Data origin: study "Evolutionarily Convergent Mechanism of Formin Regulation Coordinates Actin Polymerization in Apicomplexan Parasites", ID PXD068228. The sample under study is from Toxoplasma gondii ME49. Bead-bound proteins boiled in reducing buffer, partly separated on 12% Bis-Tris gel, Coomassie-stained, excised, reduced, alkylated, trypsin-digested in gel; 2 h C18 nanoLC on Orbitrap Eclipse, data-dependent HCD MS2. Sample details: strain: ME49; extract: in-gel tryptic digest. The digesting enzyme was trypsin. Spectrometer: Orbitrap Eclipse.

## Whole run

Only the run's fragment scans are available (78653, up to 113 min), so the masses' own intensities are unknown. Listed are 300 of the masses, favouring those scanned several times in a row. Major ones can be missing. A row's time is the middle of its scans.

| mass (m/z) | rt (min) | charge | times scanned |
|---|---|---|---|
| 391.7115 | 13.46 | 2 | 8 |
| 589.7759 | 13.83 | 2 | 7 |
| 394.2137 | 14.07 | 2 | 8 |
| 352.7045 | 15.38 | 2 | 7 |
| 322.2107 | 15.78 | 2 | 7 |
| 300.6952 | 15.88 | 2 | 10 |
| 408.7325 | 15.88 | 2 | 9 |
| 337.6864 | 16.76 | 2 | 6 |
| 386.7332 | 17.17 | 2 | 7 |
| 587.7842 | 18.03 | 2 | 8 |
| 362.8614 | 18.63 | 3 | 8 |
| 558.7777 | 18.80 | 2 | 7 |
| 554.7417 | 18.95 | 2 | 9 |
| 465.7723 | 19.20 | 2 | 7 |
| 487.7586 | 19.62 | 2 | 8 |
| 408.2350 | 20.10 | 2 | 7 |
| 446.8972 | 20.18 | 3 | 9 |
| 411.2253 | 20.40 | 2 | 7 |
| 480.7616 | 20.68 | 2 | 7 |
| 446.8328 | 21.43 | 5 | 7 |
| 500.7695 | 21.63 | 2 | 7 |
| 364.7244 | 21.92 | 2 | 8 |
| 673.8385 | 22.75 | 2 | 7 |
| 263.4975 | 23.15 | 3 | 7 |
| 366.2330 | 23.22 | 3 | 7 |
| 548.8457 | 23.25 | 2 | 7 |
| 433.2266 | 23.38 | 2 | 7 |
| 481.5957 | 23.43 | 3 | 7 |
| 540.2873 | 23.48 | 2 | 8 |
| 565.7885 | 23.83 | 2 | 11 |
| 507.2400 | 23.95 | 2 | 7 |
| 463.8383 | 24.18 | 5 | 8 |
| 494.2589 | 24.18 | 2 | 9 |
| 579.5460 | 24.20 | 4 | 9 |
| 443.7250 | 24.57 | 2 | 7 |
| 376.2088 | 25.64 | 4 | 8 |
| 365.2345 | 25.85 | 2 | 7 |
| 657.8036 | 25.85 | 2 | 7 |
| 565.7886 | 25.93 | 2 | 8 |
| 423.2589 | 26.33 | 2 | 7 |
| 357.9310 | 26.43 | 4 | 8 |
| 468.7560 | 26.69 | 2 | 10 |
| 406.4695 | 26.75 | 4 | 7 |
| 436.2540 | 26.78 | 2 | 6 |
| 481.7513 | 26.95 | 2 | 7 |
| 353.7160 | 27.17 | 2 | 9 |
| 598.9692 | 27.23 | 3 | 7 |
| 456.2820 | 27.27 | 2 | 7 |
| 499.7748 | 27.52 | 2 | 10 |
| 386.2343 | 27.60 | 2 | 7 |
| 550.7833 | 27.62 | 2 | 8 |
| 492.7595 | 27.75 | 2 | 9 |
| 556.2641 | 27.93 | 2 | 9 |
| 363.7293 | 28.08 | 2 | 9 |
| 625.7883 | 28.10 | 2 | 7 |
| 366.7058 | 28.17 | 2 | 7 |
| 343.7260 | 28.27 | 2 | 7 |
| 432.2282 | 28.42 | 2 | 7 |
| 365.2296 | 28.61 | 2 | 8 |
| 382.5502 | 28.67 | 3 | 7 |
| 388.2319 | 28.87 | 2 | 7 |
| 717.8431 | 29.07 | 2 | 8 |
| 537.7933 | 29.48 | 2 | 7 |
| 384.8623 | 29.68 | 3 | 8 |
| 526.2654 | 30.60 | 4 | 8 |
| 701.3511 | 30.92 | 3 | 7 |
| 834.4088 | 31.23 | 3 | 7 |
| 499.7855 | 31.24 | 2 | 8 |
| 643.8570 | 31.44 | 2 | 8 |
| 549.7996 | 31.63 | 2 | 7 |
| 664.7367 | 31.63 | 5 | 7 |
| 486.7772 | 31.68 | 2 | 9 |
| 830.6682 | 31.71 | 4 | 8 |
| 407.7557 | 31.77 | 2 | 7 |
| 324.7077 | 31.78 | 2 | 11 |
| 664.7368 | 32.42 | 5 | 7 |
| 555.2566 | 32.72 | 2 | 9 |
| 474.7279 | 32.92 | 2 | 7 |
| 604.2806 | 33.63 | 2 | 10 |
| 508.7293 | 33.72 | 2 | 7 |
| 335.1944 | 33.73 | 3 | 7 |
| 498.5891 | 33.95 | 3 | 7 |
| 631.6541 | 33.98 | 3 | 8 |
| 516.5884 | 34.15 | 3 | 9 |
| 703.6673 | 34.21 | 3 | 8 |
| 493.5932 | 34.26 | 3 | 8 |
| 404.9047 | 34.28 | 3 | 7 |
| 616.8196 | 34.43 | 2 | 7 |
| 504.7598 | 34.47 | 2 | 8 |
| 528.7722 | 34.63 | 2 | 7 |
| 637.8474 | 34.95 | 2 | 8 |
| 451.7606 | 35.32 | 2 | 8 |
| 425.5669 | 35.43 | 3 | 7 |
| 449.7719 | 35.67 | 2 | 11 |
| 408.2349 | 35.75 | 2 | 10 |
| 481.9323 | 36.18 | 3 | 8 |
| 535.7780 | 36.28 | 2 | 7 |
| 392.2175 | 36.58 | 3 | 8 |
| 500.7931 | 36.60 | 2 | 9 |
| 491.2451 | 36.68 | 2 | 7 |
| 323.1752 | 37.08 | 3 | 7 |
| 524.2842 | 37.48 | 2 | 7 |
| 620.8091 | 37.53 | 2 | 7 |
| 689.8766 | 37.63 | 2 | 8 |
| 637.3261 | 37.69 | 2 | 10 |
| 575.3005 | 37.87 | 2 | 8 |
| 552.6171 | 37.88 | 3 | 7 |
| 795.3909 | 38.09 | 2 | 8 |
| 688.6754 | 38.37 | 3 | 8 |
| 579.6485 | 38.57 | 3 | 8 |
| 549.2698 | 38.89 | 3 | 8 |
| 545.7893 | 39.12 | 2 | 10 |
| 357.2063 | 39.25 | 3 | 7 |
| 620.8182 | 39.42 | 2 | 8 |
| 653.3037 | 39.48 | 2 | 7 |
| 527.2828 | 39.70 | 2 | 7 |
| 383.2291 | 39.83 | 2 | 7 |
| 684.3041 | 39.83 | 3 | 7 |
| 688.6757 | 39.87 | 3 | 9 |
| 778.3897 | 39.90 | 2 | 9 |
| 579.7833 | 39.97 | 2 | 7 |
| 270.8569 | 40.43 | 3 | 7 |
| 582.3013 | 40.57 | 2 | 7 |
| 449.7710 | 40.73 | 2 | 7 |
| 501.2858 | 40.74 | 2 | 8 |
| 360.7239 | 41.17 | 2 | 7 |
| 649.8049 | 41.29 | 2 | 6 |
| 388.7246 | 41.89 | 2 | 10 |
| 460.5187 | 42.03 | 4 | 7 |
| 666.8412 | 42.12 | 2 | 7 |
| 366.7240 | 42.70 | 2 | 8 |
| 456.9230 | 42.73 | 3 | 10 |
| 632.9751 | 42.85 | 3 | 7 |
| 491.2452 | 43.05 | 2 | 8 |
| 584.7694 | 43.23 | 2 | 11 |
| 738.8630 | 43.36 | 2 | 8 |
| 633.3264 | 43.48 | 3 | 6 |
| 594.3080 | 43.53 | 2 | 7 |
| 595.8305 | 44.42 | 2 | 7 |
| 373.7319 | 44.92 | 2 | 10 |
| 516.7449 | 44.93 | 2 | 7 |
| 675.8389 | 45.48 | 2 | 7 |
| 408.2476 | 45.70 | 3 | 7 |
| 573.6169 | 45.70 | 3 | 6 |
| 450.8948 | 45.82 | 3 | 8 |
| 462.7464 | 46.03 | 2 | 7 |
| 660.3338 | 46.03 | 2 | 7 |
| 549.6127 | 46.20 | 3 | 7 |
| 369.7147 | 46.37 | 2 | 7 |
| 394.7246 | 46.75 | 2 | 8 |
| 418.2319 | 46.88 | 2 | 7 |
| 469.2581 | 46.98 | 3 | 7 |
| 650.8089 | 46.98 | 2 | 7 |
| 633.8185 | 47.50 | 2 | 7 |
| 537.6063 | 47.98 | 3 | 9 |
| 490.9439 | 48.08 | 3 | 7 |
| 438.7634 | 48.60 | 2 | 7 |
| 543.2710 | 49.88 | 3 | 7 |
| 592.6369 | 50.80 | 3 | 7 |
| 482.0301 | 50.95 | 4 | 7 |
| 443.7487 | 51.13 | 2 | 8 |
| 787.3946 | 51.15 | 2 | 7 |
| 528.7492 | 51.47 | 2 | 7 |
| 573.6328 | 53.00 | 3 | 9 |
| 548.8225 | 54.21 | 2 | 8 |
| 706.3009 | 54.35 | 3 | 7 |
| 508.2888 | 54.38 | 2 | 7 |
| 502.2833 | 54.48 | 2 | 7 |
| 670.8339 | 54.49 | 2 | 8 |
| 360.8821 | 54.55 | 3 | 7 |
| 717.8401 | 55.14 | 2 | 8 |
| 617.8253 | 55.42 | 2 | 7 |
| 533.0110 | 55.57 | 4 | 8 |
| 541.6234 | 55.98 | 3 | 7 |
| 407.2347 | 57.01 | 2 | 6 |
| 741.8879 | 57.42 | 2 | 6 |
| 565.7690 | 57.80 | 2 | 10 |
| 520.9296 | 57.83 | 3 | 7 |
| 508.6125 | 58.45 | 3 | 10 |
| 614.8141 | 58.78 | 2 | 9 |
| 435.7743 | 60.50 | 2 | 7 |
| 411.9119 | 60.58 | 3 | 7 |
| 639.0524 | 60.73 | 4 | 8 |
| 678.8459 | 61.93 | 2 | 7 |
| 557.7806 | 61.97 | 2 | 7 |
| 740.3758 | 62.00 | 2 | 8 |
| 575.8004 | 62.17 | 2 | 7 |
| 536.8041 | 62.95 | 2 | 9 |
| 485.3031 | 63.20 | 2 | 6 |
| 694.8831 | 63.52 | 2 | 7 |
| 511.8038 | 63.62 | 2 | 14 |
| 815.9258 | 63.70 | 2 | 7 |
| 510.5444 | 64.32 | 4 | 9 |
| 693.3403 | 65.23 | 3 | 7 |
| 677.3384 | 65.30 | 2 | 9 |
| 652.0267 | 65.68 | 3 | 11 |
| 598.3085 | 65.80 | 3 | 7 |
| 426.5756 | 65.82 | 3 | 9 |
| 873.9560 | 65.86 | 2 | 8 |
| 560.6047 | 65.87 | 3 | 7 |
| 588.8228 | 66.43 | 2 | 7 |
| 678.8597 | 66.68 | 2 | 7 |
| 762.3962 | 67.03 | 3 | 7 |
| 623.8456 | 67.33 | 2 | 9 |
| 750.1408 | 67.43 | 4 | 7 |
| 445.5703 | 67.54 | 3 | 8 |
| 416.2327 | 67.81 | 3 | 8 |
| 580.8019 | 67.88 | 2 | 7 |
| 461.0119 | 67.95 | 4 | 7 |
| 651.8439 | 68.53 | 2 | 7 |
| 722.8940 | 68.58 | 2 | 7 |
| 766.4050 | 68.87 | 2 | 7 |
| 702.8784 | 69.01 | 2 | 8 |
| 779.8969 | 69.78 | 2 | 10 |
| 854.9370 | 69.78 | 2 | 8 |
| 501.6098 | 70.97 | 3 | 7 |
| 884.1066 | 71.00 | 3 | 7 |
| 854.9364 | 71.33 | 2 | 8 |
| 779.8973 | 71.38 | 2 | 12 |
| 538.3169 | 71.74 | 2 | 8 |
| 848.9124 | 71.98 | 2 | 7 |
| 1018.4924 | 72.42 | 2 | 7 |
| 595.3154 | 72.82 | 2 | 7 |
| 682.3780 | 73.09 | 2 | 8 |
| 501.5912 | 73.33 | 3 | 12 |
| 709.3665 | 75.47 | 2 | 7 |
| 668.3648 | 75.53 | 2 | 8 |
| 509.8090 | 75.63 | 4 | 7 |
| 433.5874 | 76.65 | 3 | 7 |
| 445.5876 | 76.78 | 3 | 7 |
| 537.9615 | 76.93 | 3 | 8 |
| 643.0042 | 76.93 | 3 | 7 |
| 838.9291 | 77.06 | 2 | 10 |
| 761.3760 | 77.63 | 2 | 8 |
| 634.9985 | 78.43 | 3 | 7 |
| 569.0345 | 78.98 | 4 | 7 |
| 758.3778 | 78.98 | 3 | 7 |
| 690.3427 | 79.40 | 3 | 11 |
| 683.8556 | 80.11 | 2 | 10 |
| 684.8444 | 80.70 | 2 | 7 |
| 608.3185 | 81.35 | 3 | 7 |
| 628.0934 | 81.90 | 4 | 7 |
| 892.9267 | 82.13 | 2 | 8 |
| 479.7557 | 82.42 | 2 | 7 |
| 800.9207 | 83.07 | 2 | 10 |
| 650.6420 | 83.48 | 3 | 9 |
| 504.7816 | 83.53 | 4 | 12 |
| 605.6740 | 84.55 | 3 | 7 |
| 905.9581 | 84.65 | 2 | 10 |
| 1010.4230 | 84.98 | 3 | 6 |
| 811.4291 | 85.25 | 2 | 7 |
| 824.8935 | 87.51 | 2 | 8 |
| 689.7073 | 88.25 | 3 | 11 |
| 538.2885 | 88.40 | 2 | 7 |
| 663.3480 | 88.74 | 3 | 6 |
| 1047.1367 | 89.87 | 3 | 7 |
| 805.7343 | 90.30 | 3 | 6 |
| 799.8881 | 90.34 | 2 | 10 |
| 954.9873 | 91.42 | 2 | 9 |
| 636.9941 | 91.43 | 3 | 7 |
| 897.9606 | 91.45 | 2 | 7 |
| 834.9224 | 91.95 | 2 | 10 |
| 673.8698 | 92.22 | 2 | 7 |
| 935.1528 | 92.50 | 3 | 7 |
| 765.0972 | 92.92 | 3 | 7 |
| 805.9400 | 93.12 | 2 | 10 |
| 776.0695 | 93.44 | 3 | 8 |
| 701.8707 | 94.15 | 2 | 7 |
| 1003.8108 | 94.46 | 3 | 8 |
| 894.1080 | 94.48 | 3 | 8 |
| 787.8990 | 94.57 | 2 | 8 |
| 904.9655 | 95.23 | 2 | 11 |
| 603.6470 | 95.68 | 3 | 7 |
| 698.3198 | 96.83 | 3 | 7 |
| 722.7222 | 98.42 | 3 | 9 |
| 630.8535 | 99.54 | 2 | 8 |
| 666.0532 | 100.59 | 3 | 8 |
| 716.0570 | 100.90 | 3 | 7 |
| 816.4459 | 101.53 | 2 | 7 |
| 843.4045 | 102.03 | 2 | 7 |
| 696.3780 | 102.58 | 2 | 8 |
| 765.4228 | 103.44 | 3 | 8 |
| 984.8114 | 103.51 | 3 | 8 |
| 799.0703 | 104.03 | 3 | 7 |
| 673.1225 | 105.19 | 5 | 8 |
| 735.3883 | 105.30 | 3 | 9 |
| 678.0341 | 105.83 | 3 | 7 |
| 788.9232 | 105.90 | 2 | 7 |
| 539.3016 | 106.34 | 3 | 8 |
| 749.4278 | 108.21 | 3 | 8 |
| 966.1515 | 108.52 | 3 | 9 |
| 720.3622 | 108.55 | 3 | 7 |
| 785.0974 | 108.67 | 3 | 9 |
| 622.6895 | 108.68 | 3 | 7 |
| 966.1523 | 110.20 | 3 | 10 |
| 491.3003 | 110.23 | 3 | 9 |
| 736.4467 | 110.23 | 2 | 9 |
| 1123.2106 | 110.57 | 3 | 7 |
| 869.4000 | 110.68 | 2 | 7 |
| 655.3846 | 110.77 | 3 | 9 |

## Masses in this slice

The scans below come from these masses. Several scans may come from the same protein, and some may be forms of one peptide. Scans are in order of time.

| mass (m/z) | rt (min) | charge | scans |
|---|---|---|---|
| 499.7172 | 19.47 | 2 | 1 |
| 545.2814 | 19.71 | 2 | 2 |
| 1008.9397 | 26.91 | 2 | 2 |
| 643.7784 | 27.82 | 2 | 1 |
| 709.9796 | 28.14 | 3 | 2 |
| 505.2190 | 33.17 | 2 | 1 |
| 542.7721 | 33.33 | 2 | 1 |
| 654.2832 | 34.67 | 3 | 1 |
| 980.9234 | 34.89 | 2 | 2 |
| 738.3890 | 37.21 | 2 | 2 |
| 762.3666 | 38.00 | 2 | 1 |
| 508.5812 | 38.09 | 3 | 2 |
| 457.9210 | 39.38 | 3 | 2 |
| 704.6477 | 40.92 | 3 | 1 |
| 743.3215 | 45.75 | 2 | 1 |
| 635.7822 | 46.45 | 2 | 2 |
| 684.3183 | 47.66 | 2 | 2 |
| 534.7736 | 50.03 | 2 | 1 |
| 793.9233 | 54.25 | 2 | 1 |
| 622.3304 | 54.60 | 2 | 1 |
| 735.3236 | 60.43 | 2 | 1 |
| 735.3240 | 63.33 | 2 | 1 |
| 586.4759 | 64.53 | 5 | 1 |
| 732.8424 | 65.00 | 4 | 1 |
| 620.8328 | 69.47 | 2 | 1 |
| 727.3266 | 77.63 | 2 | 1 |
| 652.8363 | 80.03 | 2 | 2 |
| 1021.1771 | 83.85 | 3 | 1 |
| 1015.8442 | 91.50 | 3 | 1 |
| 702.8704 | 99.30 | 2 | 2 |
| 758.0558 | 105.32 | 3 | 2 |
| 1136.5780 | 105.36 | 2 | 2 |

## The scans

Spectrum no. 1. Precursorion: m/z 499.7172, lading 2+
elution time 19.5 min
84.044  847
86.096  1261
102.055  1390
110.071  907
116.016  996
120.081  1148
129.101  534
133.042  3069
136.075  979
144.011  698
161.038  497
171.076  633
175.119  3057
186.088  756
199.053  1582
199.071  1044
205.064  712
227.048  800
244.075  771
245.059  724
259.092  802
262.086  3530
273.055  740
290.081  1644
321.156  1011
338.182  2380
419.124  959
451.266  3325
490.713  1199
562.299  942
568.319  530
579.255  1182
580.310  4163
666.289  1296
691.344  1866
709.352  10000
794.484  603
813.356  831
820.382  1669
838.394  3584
Rank 1: C[+57.0215]EEELYR (prob. 99%)
Peak annotations: 84.044 imm(E-H2O) | 86.096 imm(L/I) | 102.055 imm(E) | 133.042 a1 | 136.075 imm(Y) | 175.119 y1 | 259.092 EE internal | 262.086 a2 | 290.081 b2 | 321.156 y2-NH3 | 338.182 y2 | 419.124 b3 | 451.266 y3 | 490.713 parent-H2O++ | 562.299 y4-H2O | 580.310 y4 | 691.344 y5-H2O | 709.352 y5 | 820.382 y6-H2O | 838.394 y6

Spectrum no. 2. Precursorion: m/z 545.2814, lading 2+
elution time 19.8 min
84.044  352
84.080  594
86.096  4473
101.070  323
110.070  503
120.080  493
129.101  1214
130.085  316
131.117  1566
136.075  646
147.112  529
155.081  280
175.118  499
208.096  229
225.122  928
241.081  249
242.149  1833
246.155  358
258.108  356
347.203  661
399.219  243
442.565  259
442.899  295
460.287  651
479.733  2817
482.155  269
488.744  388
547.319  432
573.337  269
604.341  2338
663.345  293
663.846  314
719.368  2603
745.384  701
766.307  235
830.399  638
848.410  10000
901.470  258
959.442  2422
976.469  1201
Rank 1: IQEDGSLTAR (prob. 99%)
Peak annotations: 84.044 imm(E-H2O) | 86.096 imm(L/I) | 101.070 imm(Q) | 175.118 y1 | 225.122 b2-NH3 | 242.149 b2 | 246.155 y2 | 258.108 QE internal | 347.203 y3 | 460.287 y4 | 479.733 y9-H2O++ | 547.319 y5 | 604.341 y6 | 719.368 y7 | 830.399 y8-H2O | 848.410 y8 | 959.442 y9-NH3 | 976.469 y9

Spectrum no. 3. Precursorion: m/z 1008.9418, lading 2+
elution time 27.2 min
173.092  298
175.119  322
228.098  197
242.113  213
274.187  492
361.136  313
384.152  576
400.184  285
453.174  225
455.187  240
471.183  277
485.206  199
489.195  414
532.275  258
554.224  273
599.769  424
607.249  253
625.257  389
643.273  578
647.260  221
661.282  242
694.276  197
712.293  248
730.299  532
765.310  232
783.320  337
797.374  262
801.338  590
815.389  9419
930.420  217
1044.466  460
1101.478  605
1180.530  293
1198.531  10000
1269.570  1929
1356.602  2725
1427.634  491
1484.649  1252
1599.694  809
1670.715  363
Rank 1: TASSADGASAPGGGDPGEEEVR (prob. 99%)
Peak annotations: 173.092 b2 | 175.119 y1 | 242.113 b3-H2O | 274.187 y2 | 361.136 SSAD internal | 384.152 PGGGD internal | 400.184 b5-H2O | 532.275 y4 | 599.769 y12++ | 643.273 b8-H2O | 661.282 b8 | 730.299 b9-H2O | 797.374 y7-H2O | 801.338 b10-H2O | 815.389 y7 | 930.420 y8 | 1044.466 y10 | 1101.478 y11 | 1180.530 y12-H2O | 1198.531 y12 | 1269.570 y13 | 1356.602 y14 | 1427.634 y15 | 1484.649 y16 | 1599.694 y17 | 1670.715 y18

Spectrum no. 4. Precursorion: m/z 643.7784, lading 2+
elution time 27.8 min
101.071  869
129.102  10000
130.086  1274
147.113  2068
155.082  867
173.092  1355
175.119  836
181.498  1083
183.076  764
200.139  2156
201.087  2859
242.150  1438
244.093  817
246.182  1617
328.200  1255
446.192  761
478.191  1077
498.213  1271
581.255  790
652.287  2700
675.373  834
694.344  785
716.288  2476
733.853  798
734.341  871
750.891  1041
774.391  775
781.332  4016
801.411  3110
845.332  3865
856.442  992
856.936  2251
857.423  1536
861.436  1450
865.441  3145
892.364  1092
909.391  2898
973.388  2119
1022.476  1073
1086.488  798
Rank 1: EALQEAM[+15.9949]C[+57.0215]YR (prob. 99%)
Peak annotations: 101.071 imm(Q) | 173.092 a2 | 175.119 y1 | 183.076 b2-H2O | 201.087 b2 | 478.191 y7-H2O++ | 498.213 y3 | 581.255 y4-CH4SO | 652.287 y5-CH4SO | 716.288 y5 | 781.332 y6-CH4SO | 845.332 y6 | 909.391 y7-CH4SO | 973.388 y7 | 1022.476 y8-CH4SO | 1086.488 y8

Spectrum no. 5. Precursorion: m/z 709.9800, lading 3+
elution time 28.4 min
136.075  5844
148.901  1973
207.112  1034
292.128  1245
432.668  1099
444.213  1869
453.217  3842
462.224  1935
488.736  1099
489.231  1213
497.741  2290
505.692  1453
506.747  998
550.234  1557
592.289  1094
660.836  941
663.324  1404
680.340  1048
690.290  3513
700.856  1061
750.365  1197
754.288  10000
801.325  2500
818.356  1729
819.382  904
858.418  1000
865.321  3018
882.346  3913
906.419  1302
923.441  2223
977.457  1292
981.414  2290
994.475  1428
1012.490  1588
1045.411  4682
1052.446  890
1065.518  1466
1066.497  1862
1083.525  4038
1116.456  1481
Rank 1: QPHVFASSSAAYQGM[+15.9949]C[+57.0215]NEK (prob. 90%)
Peak annotations: 136.075 imm(Y) | 292.128 YQ internal | 432.668 y7-H2O++ | 462.224 b9-H2O++ | 497.741 b10-H2O++ | 506.747 b10++ | 550.234 y4 | 592.289 b5-NH3 | 663.324 b6-NH3 | 690.290 y6-CH4SO | 750.365 b7-NH3 | 754.288 y6 | 865.321 y7-NH3 | 882.346 y7 | 923.441 b9-H2O | 981.414 y8-CH4SO | 994.475 b10-H2O | 1012.490 b10 | 1045.411 y8 | 1052.446 y9-CH4SO | 1065.518 b11-H2O | 1066.497 b11-NH3 | 1083.525 b11 | 1116.456 y9

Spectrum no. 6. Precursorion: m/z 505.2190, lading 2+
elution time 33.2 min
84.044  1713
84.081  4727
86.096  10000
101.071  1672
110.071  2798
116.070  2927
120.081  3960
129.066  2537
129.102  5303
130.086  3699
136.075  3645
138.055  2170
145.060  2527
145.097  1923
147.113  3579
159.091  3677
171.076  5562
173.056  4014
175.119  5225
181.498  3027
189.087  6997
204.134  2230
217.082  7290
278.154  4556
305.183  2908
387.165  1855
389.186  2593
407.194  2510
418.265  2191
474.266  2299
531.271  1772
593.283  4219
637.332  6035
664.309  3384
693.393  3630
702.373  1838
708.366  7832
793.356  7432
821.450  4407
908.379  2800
Rank 1: TDEAWEMK (prob. 99%)
Peak annotations: 84.044 imm(E-H2O) | 84.081 imm(K-NH3) | 129.102 y1-H2O | 130.086 y1-NH3 | 147.113 y1 | 159.091 imm(W) | 189.087 a2 | 217.082 b2 | 278.154 y2 | 387.165 EAW internal | 389.186 y3-H2O | 407.194 y3 | 593.283 y4 | 664.309 y5 | 793.356 y6 | 908.379 y7

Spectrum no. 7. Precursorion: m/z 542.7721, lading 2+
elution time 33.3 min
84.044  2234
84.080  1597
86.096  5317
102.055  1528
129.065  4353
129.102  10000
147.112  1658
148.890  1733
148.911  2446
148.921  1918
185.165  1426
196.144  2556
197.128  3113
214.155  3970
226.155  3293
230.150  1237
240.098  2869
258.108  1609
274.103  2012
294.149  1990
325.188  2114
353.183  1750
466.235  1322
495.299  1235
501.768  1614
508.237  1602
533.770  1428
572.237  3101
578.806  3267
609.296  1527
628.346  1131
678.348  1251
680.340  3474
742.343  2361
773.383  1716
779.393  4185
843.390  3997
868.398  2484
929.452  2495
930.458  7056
Rank 1: QITGLYDM[+15.9949]K (prob. 99%)
Peak annotations: 84.044 imm(Q-NH3) | 84.080 imm(K-NH3) | 86.096 imm(L/I) | 129.102 y1-H2O | 147.112 y1 | 214.155 a2 | 230.150 y2-CH4SO | 294.149 y2 | 325.188 b3-H2O | 508.237 y4-CH4SO | 533.770 parent-H2O++ | 572.237 y4 | 678.348 y6-CH4SO | 742.343 y6 | 773.383 b7-H2O | 779.393 y7-CH4SO | 843.390 y7
Likely co-fragmented peptide: TDGMAFDTAR (2+), giving 274.103 b3 | 609.296 y5 | 680.340 y6 | 868.398 y8

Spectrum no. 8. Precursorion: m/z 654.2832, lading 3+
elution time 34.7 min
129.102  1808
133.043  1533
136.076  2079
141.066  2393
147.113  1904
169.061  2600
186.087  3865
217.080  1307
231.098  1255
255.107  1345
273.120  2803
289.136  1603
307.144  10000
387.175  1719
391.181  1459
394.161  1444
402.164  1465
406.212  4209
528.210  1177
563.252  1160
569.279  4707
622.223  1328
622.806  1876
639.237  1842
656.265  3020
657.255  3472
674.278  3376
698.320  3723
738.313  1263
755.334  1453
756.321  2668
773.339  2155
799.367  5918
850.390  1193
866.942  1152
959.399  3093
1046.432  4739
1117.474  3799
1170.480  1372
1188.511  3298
Rank 1: ANSEGSQVAASC[+57.0215]TEYVC[+57.0215]K (prob. 99%)
Peak annotations: 129.102 y1-H2O | 133.043 imm(C(cam)) | 136.076 imm(Y) | 147.113 y1 | 169.061 b2-NH3 | 186.087 b2 | 217.080 SE internal | 231.098 TE internal | 255.107 b3-H2O | 273.120 b3 | 289.136 y2-H2O | 307.144 y2 | 391.181 y6-H2O++ | 394.161 TEY internal | 402.164 b4 | 406.212 y3 | 528.210 b6-H2O | 569.279 y4 | 656.265 b7-H2O | 657.255 b7-NH3 | 674.278 b7 | 698.320 y5 | 755.334 b8-H2O | 756.321 b8-NH3 | 773.339 b8 | 799.367 y6 | 959.399 y7 | 1046.432 y8 | 1117.474 y9 | 1188.511 y10

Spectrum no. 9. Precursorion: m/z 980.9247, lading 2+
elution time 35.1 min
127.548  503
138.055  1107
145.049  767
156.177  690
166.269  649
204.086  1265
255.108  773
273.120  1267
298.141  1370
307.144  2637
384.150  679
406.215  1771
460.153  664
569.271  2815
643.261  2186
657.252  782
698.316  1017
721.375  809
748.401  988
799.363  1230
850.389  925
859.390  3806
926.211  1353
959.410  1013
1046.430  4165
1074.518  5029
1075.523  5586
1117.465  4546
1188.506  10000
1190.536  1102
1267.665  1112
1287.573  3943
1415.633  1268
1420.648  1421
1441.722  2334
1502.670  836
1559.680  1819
Same neutral mass as scan 8, in a different charge state and at about the same time. Recurring here: scan 8's y3, y4, y5, y6, y7, y8, y9 and y10.
Rank 1: ANSEGSQVAASC[+57.0215]TEYVC[+57.0215]K (prob. 99%)
Peak annotations: 255.108 b3-H2O | 273.120 b3 | 307.144 y2 | 384.150 b4-H2O | 406.215 y3 | 569.271 y4 | 657.252 b7-NH3 | 698.316 y5 | 799.363 y6 | 959.410 y7 | 1046.430 y8 | 1117.465 y9 | 1188.506 y10 | 1287.573 y11 | 1415.633 y12 | 1502.670 y13 | 1559.680 y14

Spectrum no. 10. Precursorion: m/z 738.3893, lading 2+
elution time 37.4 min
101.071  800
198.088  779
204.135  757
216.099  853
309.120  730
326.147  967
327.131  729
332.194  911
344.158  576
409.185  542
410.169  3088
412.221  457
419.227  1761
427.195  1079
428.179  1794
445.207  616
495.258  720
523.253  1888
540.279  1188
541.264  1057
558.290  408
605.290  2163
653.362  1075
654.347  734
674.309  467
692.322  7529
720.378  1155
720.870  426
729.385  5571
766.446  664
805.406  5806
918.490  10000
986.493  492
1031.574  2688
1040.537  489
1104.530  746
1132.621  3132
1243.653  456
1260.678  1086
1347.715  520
Rank 1: QSQTILISGESGAGK (prob. 99%)
Peak annotations: 101.071 a1 | 198.088 b2-H2O | 204.135 y2 | 216.099 b2 | 326.147 b3-H2O | 327.131 b3-NH3 | 332.194 y4 | 344.158 b3 | 419.227 y5 | 427.195 b4-H2O | 428.179 b4-NH3 | 445.207 b4 | 540.279 b5-H2O | 541.264 b5-NH3 | 558.290 b5 | 605.290 y7 | 653.362 b6-H2O | 654.347 b6-NH3 | 674.309 y8-H2O | 692.322 y8 | 729.385 parent-H2O++ | 766.446 b7-H2O | 805.406 y9 | 918.490 y10 | 1031.574 y11 | 1040.537 b10-NH3 | 1132.621 y12 | 1243.653 y13-NH3 | 1260.678 y13 | 1347.715 y14

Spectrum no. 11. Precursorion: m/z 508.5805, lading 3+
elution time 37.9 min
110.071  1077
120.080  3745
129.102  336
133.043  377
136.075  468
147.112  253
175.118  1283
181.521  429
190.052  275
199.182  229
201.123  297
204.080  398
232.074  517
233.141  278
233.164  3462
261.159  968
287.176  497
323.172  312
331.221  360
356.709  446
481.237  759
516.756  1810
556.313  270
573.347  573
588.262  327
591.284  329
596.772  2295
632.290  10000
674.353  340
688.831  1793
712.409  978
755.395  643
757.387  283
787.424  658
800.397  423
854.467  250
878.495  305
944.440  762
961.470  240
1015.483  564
Rank 1: FLAC[+57.0215]AGSEDLERR (prob. 99%)
Peak annotations: 120.080 imm(F) | 133.043 imm(C(cam)) | 175.118 y1 | 204.080 AC[+57.0215]-CO internal | 232.074 AC[+57.0215] internal | 233.164 a2 | 261.159 b2 | 287.176 y4++ | 331.221 y2 | 481.237 y8++ | 516.756 y9++ | 556.313 y4-NH3 | 573.347 y4 | 588.262 y10-NH3++ | 596.772 y10++ | 632.290 y11++ | 688.831 y12++ | 800.397 y6-NH3 | 944.440 y8-NH3 | 961.470 y8 | 1015.483 y9-NH3

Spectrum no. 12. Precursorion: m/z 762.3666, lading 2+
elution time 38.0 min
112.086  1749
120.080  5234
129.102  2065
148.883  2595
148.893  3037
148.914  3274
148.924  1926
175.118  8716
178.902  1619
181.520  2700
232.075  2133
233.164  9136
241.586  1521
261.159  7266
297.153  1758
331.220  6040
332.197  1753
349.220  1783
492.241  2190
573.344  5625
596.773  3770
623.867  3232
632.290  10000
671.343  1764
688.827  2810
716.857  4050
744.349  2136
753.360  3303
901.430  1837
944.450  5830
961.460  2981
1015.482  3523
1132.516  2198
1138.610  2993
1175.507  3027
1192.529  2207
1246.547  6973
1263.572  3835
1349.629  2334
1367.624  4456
Same neutral mass as scan 11, in a different charge state and at about the same time. Recurring here: that scan's b2, y1, y2, y4, y8, y10++, y11++ and y12++.
Rank 1: FLAC[+57.0215]AGSEDLERR (prob. 99%)
Peak annotations: 112.086 imm(R-NH3) | 120.080 imm(F) | 175.118 y1 | 232.075 AC[+57.0215] internal | 233.164 a2 | 261.159 b2 | 331.220 y2 | 332.197 b3 | 573.344 y4 | 596.773 y10++ | 632.290 y11++ | 671.343 y5-NH3 | 688.827 y12++ | 753.360 parent-H2O++ | 944.450 y8-NH3 | 961.460 y8 | 1015.482 y9-NH3 | 1175.507 b11-H2O | 1192.529 y10 | 1246.547 y11-NH3 | 1263.572 y11 | 1349.629 b12

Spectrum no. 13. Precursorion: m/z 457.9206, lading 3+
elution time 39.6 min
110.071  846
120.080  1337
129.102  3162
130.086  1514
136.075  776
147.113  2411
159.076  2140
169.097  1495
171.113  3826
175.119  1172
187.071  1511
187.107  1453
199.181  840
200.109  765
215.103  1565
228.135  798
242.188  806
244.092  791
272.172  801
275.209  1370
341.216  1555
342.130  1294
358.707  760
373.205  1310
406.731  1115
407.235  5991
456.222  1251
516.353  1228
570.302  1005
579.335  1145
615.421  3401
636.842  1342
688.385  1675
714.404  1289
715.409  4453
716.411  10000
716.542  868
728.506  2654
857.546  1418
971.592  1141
Rank 1: VDADNELVQLKK (prob. 99%)
Peak annotations: 129.102 y1-H2O | 130.086 y1-NH3 | 147.113 y1 | 187.107 a2 | 215.103 b2 | 275.209 y2 | 516.353 y4 | 579.335 y10++ | 615.421 y5 | 636.842 y11++ | 728.506 y6 | 857.546 y7 | 971.592 y8

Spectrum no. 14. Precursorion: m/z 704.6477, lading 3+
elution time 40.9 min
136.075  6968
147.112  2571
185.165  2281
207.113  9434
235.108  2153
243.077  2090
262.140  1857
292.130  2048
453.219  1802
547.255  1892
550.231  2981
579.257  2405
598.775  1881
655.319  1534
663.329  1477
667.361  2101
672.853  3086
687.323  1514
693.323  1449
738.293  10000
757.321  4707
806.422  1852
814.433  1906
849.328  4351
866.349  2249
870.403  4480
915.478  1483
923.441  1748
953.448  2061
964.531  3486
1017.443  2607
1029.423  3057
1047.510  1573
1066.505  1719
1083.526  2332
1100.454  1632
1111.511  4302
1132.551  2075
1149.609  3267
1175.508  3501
Against scan 5, the neutral mass is about 16.00 Da lighter. Shared peaks include that scan's b11 and y4. Shifted by that mass: scan 5's y6 to 738.293, y7 to 866.349, y8 to 1029.423, y9 to 1100.454.
Rank 1: QPHVFASSSAAYQGMC[+57.0215]NEK (prob. 90%)
Peak annotations: 136.075 imm(Y) | 147.112 y1 | 550.231 y4 | 663.329 b6-NH3 | 738.293 y6 | 849.328 y7-NH3 | 866.349 y7 | 923.441 b9-H2O | 1029.423 y8 | 1066.505 b11-NH3 | 1083.526 b11 | 1100.454 y9
Likely co-fragmented peptide: SFGTM[+15.9949]INEM[+15.9949]GYK (2+), giving 235.108 b2 | 292.130 b3 | 757.321 y6 | 870.403 y7 | 1017.443 y8 | 1175.508 y10

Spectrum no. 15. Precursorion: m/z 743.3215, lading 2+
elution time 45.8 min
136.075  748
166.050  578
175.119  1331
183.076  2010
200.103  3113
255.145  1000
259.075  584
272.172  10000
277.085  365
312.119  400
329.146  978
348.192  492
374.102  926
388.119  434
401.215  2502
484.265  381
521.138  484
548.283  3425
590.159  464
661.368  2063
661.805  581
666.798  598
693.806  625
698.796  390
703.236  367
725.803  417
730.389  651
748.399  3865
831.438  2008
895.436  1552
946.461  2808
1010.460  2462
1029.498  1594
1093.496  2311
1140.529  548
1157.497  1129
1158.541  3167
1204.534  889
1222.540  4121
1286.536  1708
Rank 1: AQEM[+15.9949]DM[+15.9949]SLFEPR (prob. 99%)
Peak annotations: 175.119 y1 | 183.076 b2-NH3 | 200.103 b2 | 255.145 y2-NH3 | 259.075 EM[+15.9949]-H2O internal | 272.172 y2 | 277.085 EM[+15.9949] internal | 312.119 b3-NH3 | 329.146 b3 | 348.192 SLF internal | 401.215 y3 | 548.283 y4 | 661.368 y5 | 698.796 y11-H2O++ | 730.389 y6-H2O | 748.399 y6 | 831.438 y7-CH4SO | 895.436 y7 | 946.461 y8-CH4SO | 1010.460 y8 | 1093.496 y9-CH4SO | 1157.497 y9 | 1222.540 y10-CH4SO | 1286.536 y10

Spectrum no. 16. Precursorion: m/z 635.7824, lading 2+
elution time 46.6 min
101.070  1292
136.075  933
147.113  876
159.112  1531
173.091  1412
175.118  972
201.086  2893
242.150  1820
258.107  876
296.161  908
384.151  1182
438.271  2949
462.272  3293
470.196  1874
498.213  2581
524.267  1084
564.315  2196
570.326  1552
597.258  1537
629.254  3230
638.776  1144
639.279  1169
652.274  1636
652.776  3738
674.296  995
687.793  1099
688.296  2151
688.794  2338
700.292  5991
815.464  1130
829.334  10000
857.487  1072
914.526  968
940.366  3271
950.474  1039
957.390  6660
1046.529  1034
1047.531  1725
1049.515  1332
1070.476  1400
Relative to scan 4, the neutral mass is about 15.99 Da lighter. The peaks in common include that scan's b2, y1 and y3. Moved by the same mass: scan 4's y5 to 700.292, y6 to 829.334, y7 to 957.390, y8 to 1070.476.
Rank 1: EALQEAMC[+57.0215]YR (prob. 99%)
Peak annotations: 101.070 imm(Q) | 136.075 imm(Y) | 173.091 a2 | 175.118 y1 | 201.086 b2 | 242.150 LQ internal | 258.107 QE internal | 296.161 b3-H2O | 470.196 y7-H2O++ | 498.213 y3 | 629.254 y4 | 700.292 y5 | 829.334 y6 | 940.366 y7-NH3 | 957.390 y7 | 1070.476 y8

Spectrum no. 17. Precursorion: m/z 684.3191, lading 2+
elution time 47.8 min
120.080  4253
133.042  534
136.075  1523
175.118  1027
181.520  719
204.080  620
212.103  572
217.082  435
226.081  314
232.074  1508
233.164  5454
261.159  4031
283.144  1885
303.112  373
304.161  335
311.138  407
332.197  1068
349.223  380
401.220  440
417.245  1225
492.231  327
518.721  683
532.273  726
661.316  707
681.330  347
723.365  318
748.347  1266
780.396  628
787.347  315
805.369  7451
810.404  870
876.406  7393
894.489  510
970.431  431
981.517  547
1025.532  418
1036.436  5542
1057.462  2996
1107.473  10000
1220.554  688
Relative to scan 12, this peptide measures about 156.09 Da lighter. Recurring here: scan 12's b2, b3 and y1. Moved by the same mass, divided by the ion's charge: that scan's y4 to 417.245 (y3 here), y8 to 805.369 (y7 here), y10 to 1036.436 (y9 here), y10++ to 518.721 (y9++ here), y11 to 1107.473 (y10 here).
Rank 1: FLAC[+57.0215]AGSEDLER (prob. 99%)
Peak annotations: 120.080 imm(F) | 133.042 imm(C(cam)) | 175.118 y1 | 204.080 AC[+57.0215]-CO internal | 217.082 SE internal | 232.074 AC[+57.0215] internal | 233.164 a2 | 261.159 b2 | 303.112 AC[+57.0215]A internal | 304.161 y2 | 332.197 b3 | 417.245 y3 | 492.231 b4 | 518.721 y9++ | 532.273 y4 | 661.316 y5 | 748.347 y6 | 805.369 y7 | 876.406 y8 | 1036.436 y9 | 1107.473 y10 | 1220.554 y11

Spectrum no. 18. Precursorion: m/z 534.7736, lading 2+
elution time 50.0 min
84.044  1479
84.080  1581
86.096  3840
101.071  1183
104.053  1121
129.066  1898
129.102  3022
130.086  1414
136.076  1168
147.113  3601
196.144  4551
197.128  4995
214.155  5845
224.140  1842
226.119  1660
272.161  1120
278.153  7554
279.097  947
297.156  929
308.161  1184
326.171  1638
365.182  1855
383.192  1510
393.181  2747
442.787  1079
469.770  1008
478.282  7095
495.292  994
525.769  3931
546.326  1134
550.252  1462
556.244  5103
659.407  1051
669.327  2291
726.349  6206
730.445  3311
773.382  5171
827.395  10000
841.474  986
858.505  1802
Compared with scan 7, this peptide measures about 16.00 Da lighter. The peaks in common include scan 7's y1. Moved by the same mass: scan 7's y2 to 278.153, y4 to 556.244, y6 to 726.349, y7 to 827.395.
Rank 1: QITGLYDMK (prob. 99%)
Peak annotations: 84.044 imm(Q-NH3) | 84.080 imm(K-NH3) | 86.096 imm(L/I) | 101.071 a1 | 104.053 imm(M) | 129.102 y1-H2O | 130.086 y1-NH3 | 136.076 imm(Y) | 147.113 y1 | 214.155 a2 | 224.140 b2-H2O | 272.161 ITG internal | 278.153 y2 | 279.097 YD internal | 326.171 b3-NH3 | 383.192 b4-NH3 | 393.181 y3 | 495.292 b5-H2O | 525.769 parent-H2O++ | 556.244 y4 | 669.327 y5 | 726.349 y6 | 773.382 b7-H2O | 827.395 y7

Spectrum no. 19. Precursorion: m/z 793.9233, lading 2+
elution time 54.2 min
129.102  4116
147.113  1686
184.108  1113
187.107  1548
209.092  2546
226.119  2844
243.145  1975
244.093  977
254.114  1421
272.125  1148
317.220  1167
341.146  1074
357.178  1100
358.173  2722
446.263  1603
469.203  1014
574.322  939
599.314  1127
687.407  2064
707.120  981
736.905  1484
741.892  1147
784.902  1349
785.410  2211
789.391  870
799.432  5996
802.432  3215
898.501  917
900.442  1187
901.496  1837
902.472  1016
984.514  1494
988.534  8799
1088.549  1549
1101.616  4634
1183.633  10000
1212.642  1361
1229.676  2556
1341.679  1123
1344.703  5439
Rank 1: NKDQLSVDLQEAVK (prob. 99%)
Peak annotations: 129.102 y1-H2O | 147.113 y1 | 187.107 SV internal | 226.119 b2-NH3 | 243.145 b2 | 244.093 DQ internal | 317.220 y3 | 341.146 b3-NH3 | 357.178 DQL internal | 358.173 b3 | 446.263 y4 | 469.203 b4-NH3 | 574.322 y5 | 599.314 b5 | 687.407 y6 | 736.905 y13++ | 785.410 b7 | 802.432 y7 | 900.442 b8 | 901.496 y8 | 988.534 y9 | 1101.616 y10 | 1212.642 y11-NH3 | 1229.676 y11 | 1341.679 b12 | 1344.703 y12

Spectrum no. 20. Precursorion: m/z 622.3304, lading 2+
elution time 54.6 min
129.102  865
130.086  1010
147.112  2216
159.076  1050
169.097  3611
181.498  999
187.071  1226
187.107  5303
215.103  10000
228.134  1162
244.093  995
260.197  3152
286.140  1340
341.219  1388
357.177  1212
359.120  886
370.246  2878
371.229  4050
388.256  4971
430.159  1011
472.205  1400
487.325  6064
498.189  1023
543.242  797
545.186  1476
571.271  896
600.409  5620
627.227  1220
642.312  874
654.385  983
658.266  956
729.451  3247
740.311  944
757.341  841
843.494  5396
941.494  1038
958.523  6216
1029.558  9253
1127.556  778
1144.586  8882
Against scan 13, the neutral mass is about 128.09 Da lighter. Recurring here: scan 13's b2 and y1. Shifted by that mass: scan 13's y4 to 388.256 (y3 here), y5 to 487.325 (y4 here), y6 to 600.409 (y5 here), y7 to 729.451 (y6 here), y8 to 843.494 (y7 here).
Rank 1: VDADNELVQLK (prob. 99%)
Peak annotations: 129.102 y1-H2O | 130.086 y1-NH3 | 147.112 y1 | 159.076 DA-CO internal | 187.071 DA internal | 187.107 a2 | 215.103 b2 | 228.134 VQ internal | 244.093 NE internal | 260.197 y2 | 286.140 b3 | 341.219 LVQ internal | 357.177 NEL internal | 359.120 DNE internal | 370.246 y3-H2O | 371.229 y3-NH3 | 388.256 y3 | 430.159 ADNE internal | 472.205 DNEL internal | 487.325 y4 | 498.189 b5-NH3 | 600.409 y5 | 627.227 b6-NH3 | 729.451 y6 | 740.311 b7-NH3 | 757.341 b7 | 843.494 y7 | 941.494 y8-NH3 | 958.523 y8 | 1029.558 y9 | 1127.556 y10-NH3 | 1144.586 y10

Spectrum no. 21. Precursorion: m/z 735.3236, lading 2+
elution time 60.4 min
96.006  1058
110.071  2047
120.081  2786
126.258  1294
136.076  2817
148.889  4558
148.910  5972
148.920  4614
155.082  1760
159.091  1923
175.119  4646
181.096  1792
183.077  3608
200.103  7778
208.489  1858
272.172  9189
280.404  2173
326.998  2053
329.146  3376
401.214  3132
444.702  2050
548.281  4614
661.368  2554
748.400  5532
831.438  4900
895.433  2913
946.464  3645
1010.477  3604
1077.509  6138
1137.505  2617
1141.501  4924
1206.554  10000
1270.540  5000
Against scan 15, this peptide measures about 16.00 Da lighter. The peaks in common include scan 15's b3, y1, y2, y3, y4, y5, y6 and y7. Moved by the same mass: scan 15's y9 to 1141.501, y10 to 1270.540.
Rank 1: AQEMDM[+15.9949]SLFEPR (prob. 99%)
Peak annotations: 120.081 imm(F) | 175.119 y1 | 183.077 b2-NH3 | 200.103 b2 | 272.172 y2 | 329.146 b3 | 401.214 y3 | 548.281 y4 | 661.368 y5 | 748.400 y6 | 831.438 y7-CH4SO | 895.433 y7 | 946.464 y8-CH4SO | 1077.509 y9-CH4SO | 1141.501 y9 | 1206.554 y10-CH4SO | 1270.540 y10

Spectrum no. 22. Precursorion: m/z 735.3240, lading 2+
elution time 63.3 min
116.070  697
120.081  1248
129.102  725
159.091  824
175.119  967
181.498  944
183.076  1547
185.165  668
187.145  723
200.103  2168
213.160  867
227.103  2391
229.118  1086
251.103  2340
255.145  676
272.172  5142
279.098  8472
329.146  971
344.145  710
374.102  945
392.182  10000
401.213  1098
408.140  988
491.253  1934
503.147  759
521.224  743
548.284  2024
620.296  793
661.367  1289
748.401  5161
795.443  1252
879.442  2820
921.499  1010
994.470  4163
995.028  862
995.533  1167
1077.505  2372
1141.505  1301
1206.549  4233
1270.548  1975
Same precursor as scan 21, but 3 min later. A modification may sit on another residue here, which would move the fragments between the two sites. Recurring here: scan 21's y1, y2, y3, y4, y5, y6, y9 and y10.
Rank 1: AQEM[+15.9949]DMSLFEPR (prob. 99%)
Peak annotations: 120.081 imm(F) | 175.119 y1 | 183.076 b2-NH3 | 200.103 b2 | 227.103 EP internal | 255.145 y2-NH3 | 272.172 y2 | 329.146 b3 | 401.213 y3 | 548.284 y4 | 661.367 y5 | 748.401 y6 | 879.442 y7 | 994.470 y8 | 1077.505 y9-CH4SO | 1141.505 y9 | 1206.549 y10-CH4SO | 1270.548 y10

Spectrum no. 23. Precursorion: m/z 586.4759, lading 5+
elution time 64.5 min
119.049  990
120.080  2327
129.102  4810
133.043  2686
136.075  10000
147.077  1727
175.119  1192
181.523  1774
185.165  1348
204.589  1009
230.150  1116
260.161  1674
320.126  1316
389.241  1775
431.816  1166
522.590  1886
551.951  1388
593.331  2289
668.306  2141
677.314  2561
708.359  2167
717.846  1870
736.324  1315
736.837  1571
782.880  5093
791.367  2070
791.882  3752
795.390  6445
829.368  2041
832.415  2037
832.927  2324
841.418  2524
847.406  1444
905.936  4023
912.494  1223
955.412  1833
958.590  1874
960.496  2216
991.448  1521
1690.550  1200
Rank 1: TKPNC[+57.0215]FVVHHFAGSVEYC[+57.0215]SDGFLEK (prob. 90%)
Peak annotations: 120.080 imm(F) | 129.102 y1-H2O | 133.043 imm(C(cam)) | 136.075 imm(Y) | 230.150 b2 | 320.126 DGF internal | 389.241 y3 | 593.331 y5 | 708.359 y6 | 782.880 b14-H2O++ | 791.882 b14++ | 795.390 y7 | 832.415 b15-H2O++ | 841.418 b15++ | 847.406 b7 | 905.936 b16++ | 955.412 y8

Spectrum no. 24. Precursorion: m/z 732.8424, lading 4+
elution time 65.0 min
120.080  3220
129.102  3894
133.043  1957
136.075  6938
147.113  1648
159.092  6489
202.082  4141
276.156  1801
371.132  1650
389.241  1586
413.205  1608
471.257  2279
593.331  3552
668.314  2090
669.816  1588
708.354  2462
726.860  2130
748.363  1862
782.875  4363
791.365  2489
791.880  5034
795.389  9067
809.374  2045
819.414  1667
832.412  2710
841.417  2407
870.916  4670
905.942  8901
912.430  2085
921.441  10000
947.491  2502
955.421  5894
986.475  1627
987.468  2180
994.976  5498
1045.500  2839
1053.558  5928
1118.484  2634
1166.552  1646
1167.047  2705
The same neutral mass as scan 23, at another charge and at about the same time. The peaks in common include scan 23's b14++, b15++, b16++, y3, y5, y6, y7 and y8.
Rank 1: TKPNC[+57.0215]FVVHHFAGSVEYC[+57.0215]SDGFLEK (prob. 90%)
Peak annotations: 120.080 imm(F) | 129.102 y1-H2O | 133.043 imm(C(cam)) | 136.075 imm(Y) | 147.113 y1 | 276.156 y2 | 389.241 y3 | 593.331 y5 | 708.354 y6 | 748.363 b13++ | 782.875 b14-H2O++ | 791.880 b14++ | 795.389 y7 | 832.412 b15-H2O++ | 841.417 b15++ | 905.942 b16++ | 955.421 y8 | 987.468 b17++ | 1118.484 y9

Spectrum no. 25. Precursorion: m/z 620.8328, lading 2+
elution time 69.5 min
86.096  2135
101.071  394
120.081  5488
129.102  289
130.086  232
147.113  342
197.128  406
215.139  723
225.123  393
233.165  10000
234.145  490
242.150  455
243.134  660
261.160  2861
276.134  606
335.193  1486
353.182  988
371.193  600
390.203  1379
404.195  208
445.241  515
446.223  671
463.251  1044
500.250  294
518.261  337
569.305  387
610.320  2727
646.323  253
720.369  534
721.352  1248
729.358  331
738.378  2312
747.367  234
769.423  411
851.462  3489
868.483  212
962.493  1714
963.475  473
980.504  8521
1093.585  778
Rank 1: FIELQFQTSK (prob. 99%)
Peak annotations: 86.096 imm(L/I) | 101.071 imm(Q) | 120.081 imm(F) | 129.102 y1-H2O | 130.086 y1-NH3 | 147.113 y1 | 215.139 IE-CO internal | 225.123 IE-H2O internal | 233.165 a2 | 234.145 y2 | 242.150 LQ internal | 243.134 IE internal | 261.160 b2 | 276.134 QF internal | 335.193 y3 | 353.182 ELQ-H2O internal | 371.193 ELQ internal | 390.203 b3 | 404.195 QFQ internal | 445.241 y4-H2O | 446.223 y4-NH3 | 463.251 y4 | 518.261 ELQF internal | 610.320 y5 | 720.369 y6-H2O | 721.352 y6-NH3 | 738.378 y6 | 851.462 y7 | 962.493 y8-H2O | 963.475 y8-NH3 | 980.504 y8 | 1093.585 y9

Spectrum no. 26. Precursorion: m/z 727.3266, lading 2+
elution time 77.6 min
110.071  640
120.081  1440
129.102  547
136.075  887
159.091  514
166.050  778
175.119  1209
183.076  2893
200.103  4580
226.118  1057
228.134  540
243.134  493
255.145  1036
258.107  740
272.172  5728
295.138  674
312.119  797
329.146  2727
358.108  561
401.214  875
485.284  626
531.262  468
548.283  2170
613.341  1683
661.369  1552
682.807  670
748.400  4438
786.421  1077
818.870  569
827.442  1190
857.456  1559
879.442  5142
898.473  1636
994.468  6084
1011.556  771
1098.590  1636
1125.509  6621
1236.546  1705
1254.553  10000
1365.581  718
Against scan 21, this peptide measures about 15.99 Da lighter. Shared peaks include that scan's b2, b3, y1, y2, y3, y4, y5 and y6. Shifted by that mass: that scan's y7 to 879.442, y9 to 1125.509, y10 to 1254.553.
Rank 1: AQEMDMSLFEPR (prob. 99%)
Peak annotations: 120.081 imm(F) | 175.119 y1 | 183.076 b2-NH3 | 200.103 b2 | 255.145 y2-NH3 | 258.107 QE internal | 272.172 y2 | 312.119 b3-NH3 | 329.146 b3 | 401.214 y3 | 531.262 y4-NH3 | 548.283 y4 | 661.369 y5 | 682.807 y11-H2O++ | 748.400 y6 | 879.442 y7 | 994.468 y8 | 1125.509 y9 | 1236.546 y10-H2O | 1254.553 y10 | 1365.581 y11-NH3

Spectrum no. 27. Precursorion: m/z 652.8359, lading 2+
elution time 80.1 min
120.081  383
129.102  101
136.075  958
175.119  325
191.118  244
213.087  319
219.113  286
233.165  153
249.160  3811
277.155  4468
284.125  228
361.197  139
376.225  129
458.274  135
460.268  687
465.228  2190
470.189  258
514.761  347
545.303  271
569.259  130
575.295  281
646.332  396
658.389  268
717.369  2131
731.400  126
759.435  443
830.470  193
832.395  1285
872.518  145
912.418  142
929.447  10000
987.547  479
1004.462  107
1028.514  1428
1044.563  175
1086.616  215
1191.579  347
Rank 1: IYVPDAADVWR (prob. 99%)
Peak annotations: 136.075 imm(Y) | 175.119 y1 | 213.087 PD internal | 249.160 a2 | 277.155 b2 | 284.125 PDA internal | 361.197 y2 | 376.225 b3 | 460.268 y3 | 465.228 y8++ | 470.189 PDAAD internal | 514.761 y9++ | 569.259 PDAADV internal | 575.295 y4 | 646.332 y5 | 717.369 y6 | 832.395 y7 | 912.418 y8-NH3 | 929.447 y8 | 1028.514 y9 | 1191.579 y10

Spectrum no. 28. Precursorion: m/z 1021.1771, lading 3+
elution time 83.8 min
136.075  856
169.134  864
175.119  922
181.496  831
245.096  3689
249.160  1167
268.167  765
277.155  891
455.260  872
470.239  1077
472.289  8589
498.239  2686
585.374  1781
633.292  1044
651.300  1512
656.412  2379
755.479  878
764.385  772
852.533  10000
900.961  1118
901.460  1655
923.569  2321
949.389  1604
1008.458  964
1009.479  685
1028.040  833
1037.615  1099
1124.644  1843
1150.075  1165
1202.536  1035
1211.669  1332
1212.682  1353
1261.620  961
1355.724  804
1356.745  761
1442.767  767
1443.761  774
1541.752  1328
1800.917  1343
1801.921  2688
Rank 1: YIASSELPM[+15.9949]PGVPSSSSGSSSNAPVALPISR (prob. 99%)
Peak annotations: 136.075 imm(Y) | 175.119 y1 | 245.096 PM[+15.9949] internal | 249.160 a2 | 268.167 APV internal | 277.155 b2 | 455.260 y4-NH3 | 472.289 y4 | 498.239 PM[+15.9949]PGV internal | 585.374 y5 | 633.292 b6-H2O | 651.300 b6 | 656.412 y6 | 755.479 y7 | 764.385 b7 | 852.533 y8 | 900.961 y19++ | 901.460 y19++ isotope | 923.569 y9 | 1037.615 y10 | 1124.644 y11 | 1211.669 y12 | 1212.682 y12 isotope | 1261.620 b12 | 1355.724 y14 | 1442.767 y15 | 1443.761 y15 isotope | 1800.917 y19 | 1801.921 y19 isotope

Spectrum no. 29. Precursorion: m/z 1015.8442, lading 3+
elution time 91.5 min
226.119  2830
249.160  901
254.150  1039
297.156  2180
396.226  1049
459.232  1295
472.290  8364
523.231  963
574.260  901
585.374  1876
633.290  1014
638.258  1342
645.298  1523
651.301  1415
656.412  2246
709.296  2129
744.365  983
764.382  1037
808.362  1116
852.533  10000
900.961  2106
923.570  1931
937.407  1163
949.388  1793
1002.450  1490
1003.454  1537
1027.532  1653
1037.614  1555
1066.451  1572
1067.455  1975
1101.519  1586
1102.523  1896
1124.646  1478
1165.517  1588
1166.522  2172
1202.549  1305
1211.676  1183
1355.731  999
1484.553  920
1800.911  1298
Relative to scan 28, the neutral mass is about 16.00 Da lighter. Shared peaks include scan 28's y8, y9, y10, y11, y12, y14, y19 and y19++.
Rank 1: YIASSELPMPGVPSSSSGSSSNAPVALPISR (prob. 90%)
Peak annotations: 249.160 a2 | 254.150 PGV internal | 472.290 y4 | 585.374 y5 | 633.290 b6-H2O | 651.301 b6 | 656.412 y6 | 764.382 b7 | 852.533 y8 | 900.961 y19++ | 923.570 y9 | 1027.532 y22++ | 1037.614 y10 | 1124.646 y11 | 1211.676 y12 | 1355.731 y14 | 1800.911 y19

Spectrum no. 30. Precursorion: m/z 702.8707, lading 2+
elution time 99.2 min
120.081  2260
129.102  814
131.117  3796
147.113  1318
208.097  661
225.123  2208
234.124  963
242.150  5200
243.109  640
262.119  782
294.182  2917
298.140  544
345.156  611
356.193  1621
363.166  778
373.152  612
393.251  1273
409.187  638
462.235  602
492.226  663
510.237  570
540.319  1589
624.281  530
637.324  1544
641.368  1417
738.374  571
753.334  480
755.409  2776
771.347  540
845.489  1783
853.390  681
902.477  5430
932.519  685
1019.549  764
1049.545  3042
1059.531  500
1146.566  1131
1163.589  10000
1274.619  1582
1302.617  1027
Rank 1: LQNFFNTFVFK (prob. 99%)
Peak annotations: 120.081 imm(F) | 129.102 y1-H2O | 147.113 y1 | 225.123 b2-NH3 | 234.124 NF-CO internal | 242.150 b2 | 243.109 QN internal | 262.119 NF internal | 294.182 y2 | 345.156 FNT-H2O internal | 356.193 b3 | 363.166 FNT internal | 393.251 y3 | 409.187 NFF internal | 462.235 NTFV internal | 510.237 FFNT internal | 540.319 y4 | 637.324 y10-H2O++ | 641.368 y5 | 755.409 y6 | 902.477 y7 | 1049.545 y8 | 1146.566 y9-NH3 | 1163.589 y9 | 1274.619 y10-NH3

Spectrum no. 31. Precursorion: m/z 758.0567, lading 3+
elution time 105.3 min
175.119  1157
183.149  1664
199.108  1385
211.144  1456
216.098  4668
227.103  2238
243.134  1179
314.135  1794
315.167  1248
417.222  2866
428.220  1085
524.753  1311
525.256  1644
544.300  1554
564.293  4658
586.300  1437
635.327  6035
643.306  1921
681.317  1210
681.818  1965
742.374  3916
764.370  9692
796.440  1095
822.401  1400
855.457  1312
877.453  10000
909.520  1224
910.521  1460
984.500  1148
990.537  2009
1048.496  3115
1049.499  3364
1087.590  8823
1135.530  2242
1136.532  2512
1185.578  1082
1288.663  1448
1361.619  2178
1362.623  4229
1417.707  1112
Rank 1: SQVEAQVLESNPLLEAFGNAR (prob. 99%)
Peak annotations: 175.119 y1 | 183.149 PL-CO internal | 211.144 PL internal | 216.098 b2 | 243.134 LE internal | 315.167 b3 | 417.222 y4 | 544.300 y10++ | 564.293 y5 | 635.327 y6 | 643.306 b6 | 742.374 b7 | 764.370 y7 | 855.457 b8 | 877.453 y8 | 984.500 b9 | 990.537 y9 | 1087.590 y10 | 1185.578 b11 | 1288.663 y12 | 1417.707 y13

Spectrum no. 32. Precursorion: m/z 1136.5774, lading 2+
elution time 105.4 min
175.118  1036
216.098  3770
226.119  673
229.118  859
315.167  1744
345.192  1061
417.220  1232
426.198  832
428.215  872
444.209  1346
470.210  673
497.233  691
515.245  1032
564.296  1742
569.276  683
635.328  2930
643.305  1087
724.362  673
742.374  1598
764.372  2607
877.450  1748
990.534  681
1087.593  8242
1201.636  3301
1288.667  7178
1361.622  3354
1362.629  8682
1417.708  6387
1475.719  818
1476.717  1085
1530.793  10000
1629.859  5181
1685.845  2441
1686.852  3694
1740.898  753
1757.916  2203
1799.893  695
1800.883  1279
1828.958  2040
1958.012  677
The same neutral mass as scan 31, in a different charge state and at about the same time. Recurring here: that scan's y5, y6, y7, y8, y9, y10, y12 and y13.
Rank 1: SQVEAQVLESNPLLEAFGNAR (prob. 99%)
Peak annotations: 175.118 y1 | 216.098 b2 | 229.118 VE internal | 315.167 b3 | 417.220 y4 | 426.198 b4-H2O | 428.215 QVEA internal | 444.209 b4 | 497.233 b5-H2O | 515.245 b5 | 564.296 y5 | 635.328 y6 | 643.305 b6 | 724.362 b7-H2O | 742.374 b7 | 764.372 y7 | 877.450 y8 | 990.534 y9 | 1087.593 y10 | 1201.636 y11 | 1288.667 y12 | 1417.708 y13 | 1530.793 y14 | 1629.859 y15 | 1740.898 y16-NH3 | 1757.916 y16 | 1828.958 y17 | 1958.012 y18

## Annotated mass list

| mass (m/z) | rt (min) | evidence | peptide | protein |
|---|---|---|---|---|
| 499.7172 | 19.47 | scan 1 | C[+57.0215]EEELYR | Myosin F (A0A125YRU2) |
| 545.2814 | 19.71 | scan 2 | IQEDGSLTAR | Myosin F (A0A125YRU2) |
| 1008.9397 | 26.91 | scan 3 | TASSADGASAPGGGDPGEEEVR | Myosin F (A0A125YRU2) |
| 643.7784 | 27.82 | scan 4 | EALQEAM[+15.9949]C[+57.0215]YR | Myosin F (A0A125YRU2) |
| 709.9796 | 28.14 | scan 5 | QPHVFASSSAAYQGM[+15.9949]C[+57.0215]NEK | Myosin F (A0A125YRU2) |
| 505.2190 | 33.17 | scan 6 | TDEAWEMK | Myosin F (A0A125YRU2) |
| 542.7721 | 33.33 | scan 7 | QITGLYDM[+15.9949]K | Myosin F (A0A125YRU2) |
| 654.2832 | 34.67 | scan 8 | ANSEGSQVAASC[+57.0215]TEYVC[+57.0215]K | Myosin F (A0A125YRU2) |
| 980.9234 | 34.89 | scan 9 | ANSEGSQVAASC[+57.0215]TEYVC[+57.0215]K | Myosin F (A0A125YRU2) |
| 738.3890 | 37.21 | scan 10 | QSQTILISGESGAGK | Myosin F (A0A125YRU2) |
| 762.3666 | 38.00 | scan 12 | FLAC[+57.0215]AGSEDLERR | Myosin F (A0A125YRU2) |
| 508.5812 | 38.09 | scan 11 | FLAC[+57.0215]AGSEDLERR | Myosin F (A0A125YRU2) |
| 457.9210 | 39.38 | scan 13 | VDADNELVQLKK | Myosin F (A0A125YRU2) |
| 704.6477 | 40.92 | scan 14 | QPHVFASSSAAYQGMC[+57.0215]NEK | Myosin F (A0A125YRU2) |
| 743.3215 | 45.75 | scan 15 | AQEM[+15.9949]DM[+15.9949]SLFEPR | Myosin F (A0A125YRU2) |
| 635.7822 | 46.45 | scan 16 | EALQEAMC[+57.0215]YR | Myosin F (A0A125YRU2) |
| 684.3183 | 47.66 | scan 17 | FLAC[+57.0215]AGSEDLER | Myosin F (A0A125YRU2) |
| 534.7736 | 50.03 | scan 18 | QITGLYDMK | Myosin F (A0A125YRU2) |
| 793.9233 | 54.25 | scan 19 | NKDQLSVDLQEAVK | Myosin F (A0A125YRU2) |
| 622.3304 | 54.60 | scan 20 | VDADNELVQLK | Myosin F (A0A125YRU2) |
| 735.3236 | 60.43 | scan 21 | AQEMDM[+15.9949]SLFEPR | Myosin F (A0A125YRU2) |
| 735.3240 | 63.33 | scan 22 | AQEM[+15.9949]DMSLFEPR | Myosin F (A0A125YRU2) |
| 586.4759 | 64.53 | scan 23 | TKPNC[+57.0215]FVVHHFAGSVEYC[+57.0215]SDGFLEK | Myosin F (A0A125YRU2) |
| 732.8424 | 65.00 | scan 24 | TKPNC[+57.0215]FVVHHFAGSVEYC[+57.0215]SDGFLEK | Myosin F (A0A125YRU2) |
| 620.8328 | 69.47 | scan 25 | FIELQFQTSK | Myosin F (A0A125YRU2) |
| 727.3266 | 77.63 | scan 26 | AQEMDMSLFEPR | Myosin F (A0A125YRU2) |
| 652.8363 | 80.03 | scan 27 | IYVPDAADVWR | Myosin F (A0A125YRU2) |
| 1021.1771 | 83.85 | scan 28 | YIASSELPM[+15.9949]PGVPSSSSGSSSNAPVALPISR | Myosin F (A0A125YRU2) |
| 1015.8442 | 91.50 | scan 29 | YIASSELPMPGVPSSSSGSSSNAPVALPISR | Myosin F (A0A125YRU2) |
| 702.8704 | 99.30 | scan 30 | LQNFFNTFVFK | Myosin F (A0A125YRU2) |
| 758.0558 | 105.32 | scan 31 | SQVEAQVLESNPLLEAFGNAR | Myosin F (A0A125YRU2) |
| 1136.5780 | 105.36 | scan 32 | SQVEAQVLESNPLLEAFGNAR | Myosin F (A0A125YRU2) |

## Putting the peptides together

- Scans 1, 2, 3, 4, 5, 6, 7, 8, 9, 10, 11, 12, 13, 14, 15, 16, 17, 18, 19, 20, 21, 22, 23, 24, 25, 26, 27, 28, 29, 30, 31 and 32: 21 peptides of Myosin F (TGME49_278870, A0A125YRU2). These scans cover residues 2-23, 30-40, 47-68, 131-139, 144-208, 218-251, 264-273, 344-355, 418-435, 445-454, 469-476, 543-560 and 625-663 of its 1953 residues.